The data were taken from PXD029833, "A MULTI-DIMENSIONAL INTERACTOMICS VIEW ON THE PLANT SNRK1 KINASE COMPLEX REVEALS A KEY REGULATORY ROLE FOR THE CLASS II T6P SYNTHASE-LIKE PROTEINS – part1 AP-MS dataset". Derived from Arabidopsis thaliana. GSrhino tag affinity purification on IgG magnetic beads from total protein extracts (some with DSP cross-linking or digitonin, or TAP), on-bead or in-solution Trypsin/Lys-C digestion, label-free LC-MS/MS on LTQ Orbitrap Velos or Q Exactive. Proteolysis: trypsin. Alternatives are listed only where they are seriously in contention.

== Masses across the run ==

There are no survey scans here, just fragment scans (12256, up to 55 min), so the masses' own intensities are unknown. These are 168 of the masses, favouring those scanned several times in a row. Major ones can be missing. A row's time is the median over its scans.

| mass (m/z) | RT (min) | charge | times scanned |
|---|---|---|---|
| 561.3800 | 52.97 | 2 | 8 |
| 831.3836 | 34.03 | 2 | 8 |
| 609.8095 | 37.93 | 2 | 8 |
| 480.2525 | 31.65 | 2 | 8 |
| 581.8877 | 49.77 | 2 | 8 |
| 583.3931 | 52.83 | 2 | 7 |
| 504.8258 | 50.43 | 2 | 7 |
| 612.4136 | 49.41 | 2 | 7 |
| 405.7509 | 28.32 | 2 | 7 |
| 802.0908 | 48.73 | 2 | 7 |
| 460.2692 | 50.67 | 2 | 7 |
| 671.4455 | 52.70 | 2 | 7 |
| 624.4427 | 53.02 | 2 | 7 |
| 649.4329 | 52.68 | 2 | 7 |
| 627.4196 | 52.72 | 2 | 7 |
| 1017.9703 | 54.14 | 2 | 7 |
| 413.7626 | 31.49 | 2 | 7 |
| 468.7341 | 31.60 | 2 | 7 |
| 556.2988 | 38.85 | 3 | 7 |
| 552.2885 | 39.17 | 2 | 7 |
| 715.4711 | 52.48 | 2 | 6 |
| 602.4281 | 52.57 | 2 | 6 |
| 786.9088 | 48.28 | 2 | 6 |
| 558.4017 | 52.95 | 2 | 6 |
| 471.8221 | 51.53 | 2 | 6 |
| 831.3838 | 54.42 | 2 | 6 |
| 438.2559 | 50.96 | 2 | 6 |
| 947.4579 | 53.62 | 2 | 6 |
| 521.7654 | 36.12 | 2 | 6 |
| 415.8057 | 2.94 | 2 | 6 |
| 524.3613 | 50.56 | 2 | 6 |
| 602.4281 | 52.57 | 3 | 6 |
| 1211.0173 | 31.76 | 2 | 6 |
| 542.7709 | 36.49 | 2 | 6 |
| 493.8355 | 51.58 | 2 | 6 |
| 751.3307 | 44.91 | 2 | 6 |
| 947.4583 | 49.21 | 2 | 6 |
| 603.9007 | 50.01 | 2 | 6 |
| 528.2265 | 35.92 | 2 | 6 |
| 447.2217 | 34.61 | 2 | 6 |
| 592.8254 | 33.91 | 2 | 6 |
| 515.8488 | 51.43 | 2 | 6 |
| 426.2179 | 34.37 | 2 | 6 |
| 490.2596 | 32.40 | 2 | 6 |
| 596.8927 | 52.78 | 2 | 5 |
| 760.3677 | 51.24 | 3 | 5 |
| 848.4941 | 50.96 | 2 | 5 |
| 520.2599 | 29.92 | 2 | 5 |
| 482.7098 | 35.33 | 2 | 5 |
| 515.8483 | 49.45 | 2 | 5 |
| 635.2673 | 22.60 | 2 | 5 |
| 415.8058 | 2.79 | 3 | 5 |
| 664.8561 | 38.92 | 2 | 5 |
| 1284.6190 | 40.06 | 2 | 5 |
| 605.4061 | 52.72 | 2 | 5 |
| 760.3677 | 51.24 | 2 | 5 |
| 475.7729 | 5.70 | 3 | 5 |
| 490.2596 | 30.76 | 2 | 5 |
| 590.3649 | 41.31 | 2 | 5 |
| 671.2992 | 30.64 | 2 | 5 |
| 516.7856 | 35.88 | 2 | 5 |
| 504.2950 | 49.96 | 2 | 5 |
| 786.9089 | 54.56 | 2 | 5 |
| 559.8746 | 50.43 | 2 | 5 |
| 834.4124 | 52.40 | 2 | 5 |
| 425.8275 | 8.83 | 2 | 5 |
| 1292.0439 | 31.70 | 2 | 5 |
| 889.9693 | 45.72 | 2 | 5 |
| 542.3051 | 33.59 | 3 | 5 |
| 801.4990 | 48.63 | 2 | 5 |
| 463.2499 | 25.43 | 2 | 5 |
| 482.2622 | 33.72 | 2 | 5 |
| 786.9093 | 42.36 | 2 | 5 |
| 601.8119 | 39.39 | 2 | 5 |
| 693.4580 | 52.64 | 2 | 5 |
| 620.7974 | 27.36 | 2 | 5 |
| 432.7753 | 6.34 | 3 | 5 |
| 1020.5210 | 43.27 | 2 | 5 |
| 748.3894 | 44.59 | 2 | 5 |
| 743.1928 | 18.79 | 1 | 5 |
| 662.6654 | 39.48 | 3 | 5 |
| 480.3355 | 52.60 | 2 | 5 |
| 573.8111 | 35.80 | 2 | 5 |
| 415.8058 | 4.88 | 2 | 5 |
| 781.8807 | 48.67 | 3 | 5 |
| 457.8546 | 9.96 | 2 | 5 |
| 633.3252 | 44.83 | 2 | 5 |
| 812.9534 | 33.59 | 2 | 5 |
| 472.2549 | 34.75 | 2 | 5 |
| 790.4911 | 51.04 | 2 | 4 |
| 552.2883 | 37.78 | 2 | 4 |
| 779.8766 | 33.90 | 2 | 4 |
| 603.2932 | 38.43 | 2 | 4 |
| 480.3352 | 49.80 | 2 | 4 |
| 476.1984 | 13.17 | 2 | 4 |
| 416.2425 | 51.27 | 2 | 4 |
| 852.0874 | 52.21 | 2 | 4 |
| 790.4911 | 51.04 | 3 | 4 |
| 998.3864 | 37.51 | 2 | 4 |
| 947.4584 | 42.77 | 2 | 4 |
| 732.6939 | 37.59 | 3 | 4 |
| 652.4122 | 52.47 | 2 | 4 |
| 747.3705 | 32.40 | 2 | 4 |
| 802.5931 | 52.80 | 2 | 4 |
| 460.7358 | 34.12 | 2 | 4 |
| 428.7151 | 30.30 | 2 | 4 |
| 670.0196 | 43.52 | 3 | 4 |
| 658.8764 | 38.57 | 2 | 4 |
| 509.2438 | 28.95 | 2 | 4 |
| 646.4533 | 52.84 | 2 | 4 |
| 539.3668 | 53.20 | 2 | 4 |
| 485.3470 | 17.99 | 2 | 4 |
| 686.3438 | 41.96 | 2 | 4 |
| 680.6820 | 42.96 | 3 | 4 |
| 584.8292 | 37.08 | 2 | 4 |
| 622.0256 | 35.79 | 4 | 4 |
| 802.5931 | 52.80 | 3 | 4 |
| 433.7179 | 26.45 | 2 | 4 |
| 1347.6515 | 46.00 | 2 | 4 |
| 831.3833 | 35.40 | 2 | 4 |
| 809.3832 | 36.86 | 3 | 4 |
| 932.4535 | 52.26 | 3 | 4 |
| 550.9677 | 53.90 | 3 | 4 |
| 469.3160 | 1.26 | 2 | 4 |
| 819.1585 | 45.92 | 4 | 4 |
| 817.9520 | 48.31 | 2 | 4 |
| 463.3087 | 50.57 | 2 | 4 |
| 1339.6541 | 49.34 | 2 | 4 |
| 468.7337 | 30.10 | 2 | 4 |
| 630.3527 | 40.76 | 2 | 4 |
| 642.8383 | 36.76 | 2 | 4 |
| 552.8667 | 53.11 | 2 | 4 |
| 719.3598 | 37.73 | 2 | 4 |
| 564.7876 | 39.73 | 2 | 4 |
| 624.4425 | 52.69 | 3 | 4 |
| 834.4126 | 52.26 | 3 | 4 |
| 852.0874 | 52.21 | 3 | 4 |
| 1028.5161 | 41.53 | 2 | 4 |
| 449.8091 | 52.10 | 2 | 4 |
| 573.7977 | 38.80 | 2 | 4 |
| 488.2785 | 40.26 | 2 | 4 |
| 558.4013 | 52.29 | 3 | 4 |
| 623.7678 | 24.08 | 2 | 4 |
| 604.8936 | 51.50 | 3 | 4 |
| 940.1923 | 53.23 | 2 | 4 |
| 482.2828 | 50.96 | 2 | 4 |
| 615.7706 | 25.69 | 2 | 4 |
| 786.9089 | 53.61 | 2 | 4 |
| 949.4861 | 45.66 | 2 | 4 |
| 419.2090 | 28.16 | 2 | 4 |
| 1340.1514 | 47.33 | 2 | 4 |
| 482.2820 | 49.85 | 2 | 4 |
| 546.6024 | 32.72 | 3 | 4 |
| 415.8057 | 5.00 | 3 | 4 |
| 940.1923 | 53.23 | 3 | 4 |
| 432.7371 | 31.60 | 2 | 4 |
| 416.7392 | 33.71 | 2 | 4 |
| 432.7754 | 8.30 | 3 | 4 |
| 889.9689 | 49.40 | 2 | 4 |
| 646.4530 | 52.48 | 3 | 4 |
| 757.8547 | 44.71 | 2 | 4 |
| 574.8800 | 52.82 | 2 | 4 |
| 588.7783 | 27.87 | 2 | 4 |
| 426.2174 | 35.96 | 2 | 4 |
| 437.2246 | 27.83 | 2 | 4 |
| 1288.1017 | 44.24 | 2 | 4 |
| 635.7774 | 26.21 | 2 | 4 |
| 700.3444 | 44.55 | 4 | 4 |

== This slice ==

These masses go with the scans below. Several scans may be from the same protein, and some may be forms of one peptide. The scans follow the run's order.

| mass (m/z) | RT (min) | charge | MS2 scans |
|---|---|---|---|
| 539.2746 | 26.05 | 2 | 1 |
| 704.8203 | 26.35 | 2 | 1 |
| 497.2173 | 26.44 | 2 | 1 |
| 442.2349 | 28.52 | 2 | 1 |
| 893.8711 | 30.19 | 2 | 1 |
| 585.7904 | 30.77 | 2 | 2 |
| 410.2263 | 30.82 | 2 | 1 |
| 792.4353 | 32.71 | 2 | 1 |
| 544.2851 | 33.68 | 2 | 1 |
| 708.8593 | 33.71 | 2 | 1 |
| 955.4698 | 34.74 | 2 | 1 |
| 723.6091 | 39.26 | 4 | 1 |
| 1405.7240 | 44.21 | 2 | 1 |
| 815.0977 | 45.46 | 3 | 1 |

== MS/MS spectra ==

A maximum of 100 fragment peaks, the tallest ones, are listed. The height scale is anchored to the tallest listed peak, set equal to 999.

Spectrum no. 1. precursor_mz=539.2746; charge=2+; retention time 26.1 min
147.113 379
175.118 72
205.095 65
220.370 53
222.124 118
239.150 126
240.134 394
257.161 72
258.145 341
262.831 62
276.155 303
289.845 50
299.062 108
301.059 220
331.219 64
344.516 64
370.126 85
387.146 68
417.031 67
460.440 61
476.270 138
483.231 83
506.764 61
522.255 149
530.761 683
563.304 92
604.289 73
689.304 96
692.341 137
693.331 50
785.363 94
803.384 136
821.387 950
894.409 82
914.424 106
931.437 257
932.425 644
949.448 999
Ions assigned:
949.448: y8
821.387: y7
530.761: p-NH3++
932.425: y8-NH3
240.134: b2-NH3
147.113: y1
258.145: y2-H2O
276.155: y2
931.437: b8
476.270: y4
692.341: y6
803.384: y7-H2O
239.150: b2-H2O
689.304: b6
785.363: b7-NH3
563.304: y5
257.161: b2
Putative peptide: KQEESSLEK
How sure: 99%
Other candidates: nothing close

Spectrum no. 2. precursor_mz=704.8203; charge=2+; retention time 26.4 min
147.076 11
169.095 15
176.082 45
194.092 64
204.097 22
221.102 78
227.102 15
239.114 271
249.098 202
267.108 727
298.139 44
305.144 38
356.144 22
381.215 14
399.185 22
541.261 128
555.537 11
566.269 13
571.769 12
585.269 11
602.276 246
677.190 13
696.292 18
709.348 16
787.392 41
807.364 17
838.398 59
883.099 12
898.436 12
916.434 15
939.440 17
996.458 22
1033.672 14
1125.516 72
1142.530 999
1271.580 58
Ions assigned:
1142.530: y11
267.108: b2
239.114: a2
602.276: y6
249.098: b2-H2O
541.261: int(PEEGK)
1271.580: y12
298.139: int(PAE)
787.392: y8
305.144: y3
399.185: int(PAET)
356.144: int(EPE)
204.097: y2
807.364: b7
169.095: int(PA)
227.102: int(EP)
916.434: y9
571.769: y11++
147.076: y1
Putative peptide: HEPEEGKPAETGQ
How sure: 99%
Other candidates: nothing close

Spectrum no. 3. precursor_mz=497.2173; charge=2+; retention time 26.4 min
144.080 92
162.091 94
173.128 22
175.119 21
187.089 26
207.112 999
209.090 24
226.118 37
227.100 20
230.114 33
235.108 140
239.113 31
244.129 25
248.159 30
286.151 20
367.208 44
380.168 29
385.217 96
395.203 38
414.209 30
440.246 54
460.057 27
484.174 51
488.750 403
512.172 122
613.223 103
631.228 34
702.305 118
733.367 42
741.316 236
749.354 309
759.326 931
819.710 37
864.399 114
Ions assigned:
207.112: a2
759.326: y7
741.316: y7-H2O
235.108: b2
702.305: y6
385.217: y3
367.208: y3-H2O
239.113: int(HT)
248.159: y2
380.168: y7++
Putative peptide: SFGSDDHTK
How sure: 95%
Other candidates: nothing close

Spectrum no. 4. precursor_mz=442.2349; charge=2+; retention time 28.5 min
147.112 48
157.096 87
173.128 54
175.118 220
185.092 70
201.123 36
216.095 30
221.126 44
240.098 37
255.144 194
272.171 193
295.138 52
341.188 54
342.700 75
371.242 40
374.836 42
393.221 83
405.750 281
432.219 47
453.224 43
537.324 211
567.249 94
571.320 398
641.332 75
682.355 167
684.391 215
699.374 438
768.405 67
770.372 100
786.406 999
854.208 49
Ions assigned:
786.406: y7
699.374: y6
571.320: y5
175.118: y1
255.144: y2-NH3
272.171: y2
682.355: y6-NH3
157.096: a2
185.092: b2
768.405: y7-H2O
341.188: y6-H2O++
295.138: b3-H2O
371.242: y3
216.095: int(SQ)
Putative peptide: PSQEAVPR
How sure: 99%
Other candidates: nothing close

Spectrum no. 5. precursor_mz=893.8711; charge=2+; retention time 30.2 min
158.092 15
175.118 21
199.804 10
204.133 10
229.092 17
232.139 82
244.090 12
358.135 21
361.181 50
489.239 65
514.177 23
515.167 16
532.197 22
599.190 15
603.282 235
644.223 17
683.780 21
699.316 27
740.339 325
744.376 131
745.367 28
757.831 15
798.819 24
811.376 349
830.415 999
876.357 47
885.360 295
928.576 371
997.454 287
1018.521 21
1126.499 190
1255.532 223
Ions assigned:
811.376: y7
740.339: y6
885.360: p-NH3++
997.454: y8
603.282: y5
1255.532: y10
1126.499: y9
232.139: y2
489.239: y4
361.181: y3
532.197: b5
175.118: y1
358.135: int(NNE)
229.092: int(NN)
515.167: b5-NH3
158.092: y1-NH3
244.090: int(NE)
Putative peptide: SSNNEEEWAHNQEGR
How sure: 99%
Other candidates: nothing close

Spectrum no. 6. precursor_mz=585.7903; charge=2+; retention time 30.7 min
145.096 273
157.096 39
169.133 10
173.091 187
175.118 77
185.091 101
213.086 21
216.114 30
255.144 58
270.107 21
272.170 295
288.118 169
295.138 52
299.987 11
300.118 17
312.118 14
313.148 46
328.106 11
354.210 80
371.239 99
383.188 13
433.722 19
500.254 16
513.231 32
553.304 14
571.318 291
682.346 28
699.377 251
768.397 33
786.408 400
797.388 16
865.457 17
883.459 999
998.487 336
Relative to scan 4, this peptide measures about 287.11 Da heavier. Shared peaks include that scan's y1, y2, y3, y5, y6 and y7.
Ions assigned:
883.459: y8
786.408: y7
998.487: y9
272.170: y2
571.318: y5
145.096: a2
699.377: y6
173.091: b2
288.118: b3
185.091: int(PS)
371.239: y3
354.210: y3-NH3
175.118: y1
255.144: y2-NH3
295.138: int(PSQ-H2O)
313.148: int(PSQ)
157.096: int(PS-CO)
768.397: y7-H2O
513.231: int(PSQEA)
682.346: y6-NH3
270.107: b3-H2O
213.086: int(DP)
433.722: y8-NH3++
300.118: int(DPS)
865.457: y8-H2O
553.304: y5-H2O
Putative peptide: TADPSQEAVPR
How sure: 99%
Other candidates: nothing close

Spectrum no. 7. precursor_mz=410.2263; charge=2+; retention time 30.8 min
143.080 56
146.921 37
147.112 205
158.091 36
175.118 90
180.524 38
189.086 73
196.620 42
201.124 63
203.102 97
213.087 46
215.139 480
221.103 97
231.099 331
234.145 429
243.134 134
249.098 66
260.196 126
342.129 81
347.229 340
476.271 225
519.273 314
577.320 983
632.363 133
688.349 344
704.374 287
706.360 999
Ions assigned:
706.360: y6
577.320: y5
215.139: a2
234.145: y2
688.349: y6-H2O
347.229: y3
231.099: int(ET)
476.271: y4
147.112: y1
243.134: b2
203.102: int(ET-CO)
201.124: int(LS)
213.087: int(ET-H2O)
Putative peptide: IETELSK
How sure: 98%
Other candidates: nothing close

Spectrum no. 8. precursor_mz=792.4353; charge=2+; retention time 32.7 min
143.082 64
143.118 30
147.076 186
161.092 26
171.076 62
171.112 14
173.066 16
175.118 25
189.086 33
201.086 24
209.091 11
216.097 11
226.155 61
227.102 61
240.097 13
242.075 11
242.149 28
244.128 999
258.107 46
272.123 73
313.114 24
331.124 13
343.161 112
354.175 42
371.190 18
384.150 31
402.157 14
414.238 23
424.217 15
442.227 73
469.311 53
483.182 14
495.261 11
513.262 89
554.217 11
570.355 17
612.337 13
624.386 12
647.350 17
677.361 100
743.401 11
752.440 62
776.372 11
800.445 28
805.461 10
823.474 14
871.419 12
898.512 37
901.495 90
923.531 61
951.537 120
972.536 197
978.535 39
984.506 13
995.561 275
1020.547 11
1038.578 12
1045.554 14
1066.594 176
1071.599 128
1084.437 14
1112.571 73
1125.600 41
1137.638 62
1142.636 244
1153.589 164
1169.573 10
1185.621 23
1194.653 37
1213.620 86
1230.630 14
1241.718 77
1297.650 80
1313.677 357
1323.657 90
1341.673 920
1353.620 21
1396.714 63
Ions assigned:
244.128: a3
1142.636: y11
972.536: y9
1071.599: y10
343.161: b4
901.495: y8
1323.657: b14-NH3
513.262: b6
1241.718: y12
442.227: b5
272.123: b3
143.082: b2
226.155: y2-H2O
469.311: y4
1125.600: y11-NH3
242.149: int(AVA)
800.445: y7
371.190: int(AEAV)
570.355: y5
424.217: b5-H2O
612.337: b7
495.261: b6-H2O
Putative peptide: AAEAVAVATTETPKPK
How sure: 99%
Other candidates: nothing close

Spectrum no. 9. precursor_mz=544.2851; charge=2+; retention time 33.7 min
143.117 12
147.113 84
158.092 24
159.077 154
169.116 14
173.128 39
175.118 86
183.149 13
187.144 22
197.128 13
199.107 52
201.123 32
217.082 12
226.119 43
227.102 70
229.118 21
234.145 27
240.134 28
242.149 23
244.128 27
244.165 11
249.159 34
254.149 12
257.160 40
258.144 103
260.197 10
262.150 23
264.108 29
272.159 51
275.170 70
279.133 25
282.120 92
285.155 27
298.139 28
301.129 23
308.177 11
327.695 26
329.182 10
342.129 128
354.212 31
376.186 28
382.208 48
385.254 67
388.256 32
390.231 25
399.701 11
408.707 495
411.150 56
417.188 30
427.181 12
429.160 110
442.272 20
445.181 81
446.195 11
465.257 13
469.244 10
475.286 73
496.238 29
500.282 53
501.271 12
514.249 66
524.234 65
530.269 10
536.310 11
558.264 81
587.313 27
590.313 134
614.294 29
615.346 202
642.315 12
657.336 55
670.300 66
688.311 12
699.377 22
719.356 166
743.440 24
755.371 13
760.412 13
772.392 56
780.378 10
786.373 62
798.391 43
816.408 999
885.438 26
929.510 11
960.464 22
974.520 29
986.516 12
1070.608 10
Ions assigned:
816.408: y7
408.707: y7++
719.356: y6
159.077: b2
590.313: y5
342.129: int(PED)
429.160: int(PEDS)
258.144: y2-NH3
147.113: y1
475.286: y4
227.102: int(PE)
275.170: y2
670.300: int(PEDSIQ)
199.107: int(PE-CO)
272.159: b3
798.391: y7-H2O
257.160: y2-H2O
173.128: int(SI-CO)
201.123: int(SI)
388.256: y3
242.149: int(IQ)
465.257: y8++
254.149: b3-H2O
986.516: y9
244.165: a3
399.701: y7-H2O++
329.182: int(SIQ)
Putative peptide: TGLPEDSIQK
How sure: 99%
Other candidates: nothing close
Probably co-isolated: SGHYIVEVKPQGVSK (3+, m/z 543.30): y2 234.145, b3 282.120, y4 390.231, b4 445.181, b5 558.264, y6 615.346, b6 657.336, y7 743.440, b7 786.373

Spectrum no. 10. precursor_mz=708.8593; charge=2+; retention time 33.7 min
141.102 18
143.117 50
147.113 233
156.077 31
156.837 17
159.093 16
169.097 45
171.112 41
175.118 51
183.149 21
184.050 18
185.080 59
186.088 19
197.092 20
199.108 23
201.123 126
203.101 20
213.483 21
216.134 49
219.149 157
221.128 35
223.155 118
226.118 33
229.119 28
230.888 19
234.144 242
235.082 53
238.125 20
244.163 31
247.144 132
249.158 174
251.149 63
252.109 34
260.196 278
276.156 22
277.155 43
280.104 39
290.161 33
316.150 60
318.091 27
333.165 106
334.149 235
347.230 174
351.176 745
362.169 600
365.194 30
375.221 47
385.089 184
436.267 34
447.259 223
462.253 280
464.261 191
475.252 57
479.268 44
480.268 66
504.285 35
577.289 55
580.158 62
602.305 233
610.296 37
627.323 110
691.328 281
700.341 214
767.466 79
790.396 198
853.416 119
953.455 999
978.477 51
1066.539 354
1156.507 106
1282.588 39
Ions assigned:
953.455: y8
351.176: b3
1066.539: y9
691.328: y6
260.196: y2
334.149: b3-NH3
602.305: y10++
147.113: y1
700.341: p-NH3++
790.396: y7
464.261: b4
249.158: int(IY-CO)
201.123: int(DI-CO)
223.155: int(HI-CO)
627.323: b5
333.165: b3-H2O
251.149: int(HI)
577.289: y5
375.221: y3
277.155: int(IY)
610.296: b5-NH3
252.109: int(NH)
436.267: a4
365.194: int(NHI)
229.119: int(DI)
318.091: int(SDD)
197.092: b2-NH3
Putative peptide: VNHIYVNSDDIK
How sure: 99%
Other candidates: nothing close

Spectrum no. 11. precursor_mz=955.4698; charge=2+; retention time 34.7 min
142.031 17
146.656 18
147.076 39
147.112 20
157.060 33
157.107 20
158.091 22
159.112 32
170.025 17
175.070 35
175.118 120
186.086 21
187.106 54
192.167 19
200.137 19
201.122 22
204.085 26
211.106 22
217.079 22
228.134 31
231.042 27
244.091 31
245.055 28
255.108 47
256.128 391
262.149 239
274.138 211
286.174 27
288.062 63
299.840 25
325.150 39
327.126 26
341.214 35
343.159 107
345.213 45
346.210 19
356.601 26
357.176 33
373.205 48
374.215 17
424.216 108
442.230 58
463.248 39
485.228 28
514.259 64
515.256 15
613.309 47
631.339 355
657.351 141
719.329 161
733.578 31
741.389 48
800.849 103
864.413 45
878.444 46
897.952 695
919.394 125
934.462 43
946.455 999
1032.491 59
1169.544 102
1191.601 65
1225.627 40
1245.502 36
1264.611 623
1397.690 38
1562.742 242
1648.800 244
Ions assigned:
946.455: p-H2O++
897.952: y16++
1264.611: y12-H2O
1648.800: b15
262.149: y2
719.329: y7
919.394: y9
175.118: y1
1169.544: y11
1191.601: b10
514.259: b4
1032.491: y10
741.389: b6
255.108: b2-NH3
878.444: b7
357.176: int(LEN)
244.091: int(EN)
228.134: int(NI)
217.079: int(ES)
158.091: y1-NH3
157.107: y1-H2O
200.137: int(NI-CO)
Putative peptide: DRLENIHIAESGPSESR
How sure: 99%
Other candidates: nothing close

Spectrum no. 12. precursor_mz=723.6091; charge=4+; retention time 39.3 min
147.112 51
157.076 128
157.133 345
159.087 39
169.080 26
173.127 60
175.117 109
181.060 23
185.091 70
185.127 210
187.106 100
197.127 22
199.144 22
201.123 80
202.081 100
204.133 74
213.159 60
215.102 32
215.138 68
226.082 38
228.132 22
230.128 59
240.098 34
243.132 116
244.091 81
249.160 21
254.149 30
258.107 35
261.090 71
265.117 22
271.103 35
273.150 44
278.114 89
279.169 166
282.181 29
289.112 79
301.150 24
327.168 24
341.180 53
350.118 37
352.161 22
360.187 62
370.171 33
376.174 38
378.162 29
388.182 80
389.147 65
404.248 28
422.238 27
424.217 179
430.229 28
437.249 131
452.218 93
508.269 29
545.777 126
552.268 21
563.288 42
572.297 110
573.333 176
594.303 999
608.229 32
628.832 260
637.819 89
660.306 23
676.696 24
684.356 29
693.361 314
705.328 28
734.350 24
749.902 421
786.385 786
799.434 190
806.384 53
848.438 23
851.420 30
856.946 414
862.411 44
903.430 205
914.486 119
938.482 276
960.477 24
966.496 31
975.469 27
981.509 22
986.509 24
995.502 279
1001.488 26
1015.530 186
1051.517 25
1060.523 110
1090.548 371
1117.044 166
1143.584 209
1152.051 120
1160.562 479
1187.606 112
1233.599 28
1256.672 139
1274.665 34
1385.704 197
Ions assigned:
786.385: y6
1160.562: y19++
749.902: y12++
856.946: y14++
157.133: a2
693.361: y11++
995.502: y16++
938.482: y15++
628.832: y10++
185.127: b2
1143.584: y9
1385.704: y11
799.434: y13++
1015.530: y8
1117.044: y18++
1256.672: y10
437.249: y3
1152.051: y19-NH3++
914.486: y7
243.132: int(IE)
572.297: b7
175.117: y1
202.081: int(SN)
187.106: int(VS)
278.114: int(NY)
244.091: int(NE)
201.123: int(LS)
289.112: int(SSGG)
215.138: int(IE-CO)
173.127: int(LS-CO)
213.159: int(VI)
341.180: b4-H2O
563.288: y9-H2O++
226.082: int(NE-H2O)
215.102: int(DV)
254.149: b3-H2O
684.356: y11-H2O++
378.162: int(YDV)
508.269: y8++
1051.517: y17-NH3++
301.150: int(VSN)
986.509: y16-H2O++
848.438: y14-NH3++
552.268: y4
Putative peptide: ALSSGGVSNENYDVIEIQTKPHDYVR
How sure: 99%
Other candidates: nothing close

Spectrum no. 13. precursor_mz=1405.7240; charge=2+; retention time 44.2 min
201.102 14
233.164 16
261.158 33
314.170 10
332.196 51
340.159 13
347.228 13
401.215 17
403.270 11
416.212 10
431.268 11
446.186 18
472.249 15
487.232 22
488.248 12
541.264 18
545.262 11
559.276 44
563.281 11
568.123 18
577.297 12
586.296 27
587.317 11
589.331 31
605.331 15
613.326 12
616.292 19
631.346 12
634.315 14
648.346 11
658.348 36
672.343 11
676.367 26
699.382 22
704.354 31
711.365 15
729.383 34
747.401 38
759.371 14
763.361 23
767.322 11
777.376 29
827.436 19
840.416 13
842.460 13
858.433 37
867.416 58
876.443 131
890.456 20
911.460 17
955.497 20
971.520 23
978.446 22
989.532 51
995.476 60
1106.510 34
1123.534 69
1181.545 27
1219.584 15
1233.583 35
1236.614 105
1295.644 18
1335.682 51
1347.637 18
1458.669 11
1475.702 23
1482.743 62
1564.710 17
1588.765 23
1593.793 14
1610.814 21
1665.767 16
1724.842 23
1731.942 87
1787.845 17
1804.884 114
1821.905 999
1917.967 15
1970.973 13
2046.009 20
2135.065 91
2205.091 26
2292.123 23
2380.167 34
Ions assigned:
1821.905: y15
876.443: b9
1804.884: y15-NH3
1236.614: y10
2135.065: y18
1123.534: y9
1482.743: y12
995.476: y8
867.416: y7
989.532: b10
332.196: b3
1335.682: y11
747.401: b8
858.433: b9-H2O
658.348: b7-H2O
729.383: b8-H2O
2380.167: y21
1106.510: y9-NH3
261.158: b2
704.354: y6
589.331: y5
586.296: int(PNQFV)
2205.091: b20-NH3
676.367: b7
971.520: b10-H2O
1724.842: y14
978.446: y8-NH3
487.232: int(PNQF)
699.382: int(PNQFVL)
1610.814: y13
2046.009: y17-H2O
911.460: y15++
233.164: a2
605.331: b6
1219.584: y10-NH3
1917.967: y16-NH3
1593.793: y13-NH3
347.228: y3
340.159: int(PNQ)
431.268: b4
403.270: a4
587.317: b6-H2O
314.170: int(AEI)
Putative peptide: LFAVSSAAEIPNQFVLQQYDNQLSK
How sure: 99%
Other candidates: nothing close

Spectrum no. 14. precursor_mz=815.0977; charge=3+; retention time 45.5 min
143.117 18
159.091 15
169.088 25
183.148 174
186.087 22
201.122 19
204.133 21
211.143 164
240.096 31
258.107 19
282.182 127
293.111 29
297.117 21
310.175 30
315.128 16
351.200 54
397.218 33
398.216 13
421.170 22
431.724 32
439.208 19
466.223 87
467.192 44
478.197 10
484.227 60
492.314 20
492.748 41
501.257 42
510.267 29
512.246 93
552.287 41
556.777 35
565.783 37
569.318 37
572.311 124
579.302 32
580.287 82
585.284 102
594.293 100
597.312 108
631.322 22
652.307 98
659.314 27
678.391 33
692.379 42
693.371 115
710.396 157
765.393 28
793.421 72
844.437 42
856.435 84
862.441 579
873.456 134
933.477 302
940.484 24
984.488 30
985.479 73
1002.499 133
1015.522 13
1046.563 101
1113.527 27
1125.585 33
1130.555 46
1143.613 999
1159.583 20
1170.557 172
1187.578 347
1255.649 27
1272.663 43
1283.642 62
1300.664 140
Ions assigned:
1143.613: y10
862.441: y7
1187.578: b10
933.477: y8
183.148: int(IP-CO)
1170.557: b10-NH3
211.143: int(IP)
710.396: b6
1300.664: b11
873.456: b7
1002.499: b8
282.182: int(PLA)
572.311: y10++
693.371: b6-NH3
597.312: b5
585.284: b10-H2O++
1046.563: y9
594.293: b10++
652.307: y5
512.246: int(PLWD)
466.223: y4
856.435: b7-NH3
580.287: b5-NH3
985.479: b8-NH3
1283.642: b11-NH3
484.227: b4
351.200: y3
1130.555: b9
1272.663: a11
692.379: b6-H2O
844.437: y7-H2O
492.748: b8-H2O++
569.318: a5
565.783: b9++
556.777: b9-H2O++
678.391: int(PLAPLW)
579.302: b5-H2O
431.724: y7++
240.096: int(EQ-H2O)
984.488: b8-H2O
293.111: int(YE)
765.393: y6
659.314: int(PLWDF)
1113.527: b9-NH3
186.087: int(QG)
421.170: int(YEQ)
204.133: y2
297.117: int(EQG-H2O)
1159.583: a10
492.314: int(PLAPL)
258.107: int(EQ)
315.128: int(EQG)
159.091: imm. W
398.216: int(FHI)
Putative peptide: QAFHILYEQGIPLAPLWDFGK
How sure: 99%
Other candidates: nothing close

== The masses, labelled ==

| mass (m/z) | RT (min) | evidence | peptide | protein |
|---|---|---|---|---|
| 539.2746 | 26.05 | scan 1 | KQEESSLEK | MTB |
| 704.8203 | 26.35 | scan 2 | HEPEEGKPAETGQ | GRF7 |
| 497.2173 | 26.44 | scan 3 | SFGSDDHTK | U1-type domain-containing protein (Q8LDC0) |
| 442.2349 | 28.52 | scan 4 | PSQEAVPR | SNF4 |
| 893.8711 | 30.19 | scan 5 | SSNNEEEWAHNQEGR | a variant or close relative of MTB |
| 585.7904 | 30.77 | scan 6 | TADPSQEAVPR | SNF4 |
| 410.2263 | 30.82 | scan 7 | IETELSK | GRF7 (or a close relative) |
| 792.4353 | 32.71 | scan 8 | AAEAVAVATTETPKPK | GAMMACAL2 |
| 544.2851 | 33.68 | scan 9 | TGLPEDSIQK | LARP6B |
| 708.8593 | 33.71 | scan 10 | VNHIYVNSDDIK | PRP8A (or a close relative) |
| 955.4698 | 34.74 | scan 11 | DRLENIHIAESGPSESR | GBF-interacting protein 1 N-terminal domain-containing protein (A0A178WAI2) |
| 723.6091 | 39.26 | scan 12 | ALSSGGVSNENYDVIEIQTKPHDYVR | MTB |
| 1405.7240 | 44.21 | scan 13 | LFAVSSAAEIPNQFVLQQYDNQLSK | SEC24C |
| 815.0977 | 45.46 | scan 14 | QAFHILYEQGIPLAPLWDFGK | SNF4 |

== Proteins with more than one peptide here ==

- Scans 1, 5 and 12: 3 peptides of N6-adenosine-methyltransferase non-catalytic subunit MTB (MTB, Q94AI4) or of its close relatives.
- Scans 2 and 7: 2 peptides of 14-3-3-like protein GF14 nu (GRF7, Q96300). These scans cover residues 92-98 and 253-265 of its 265 residues. 1 of the peptides could also come from a close relative.
- Scans 4, 6 and 14: 3 peptides of Sucrose nonfermenting 4-like protein (SNF4, Q944A6). These scans cover residues 130-140 and 183-203 of its 487 residues.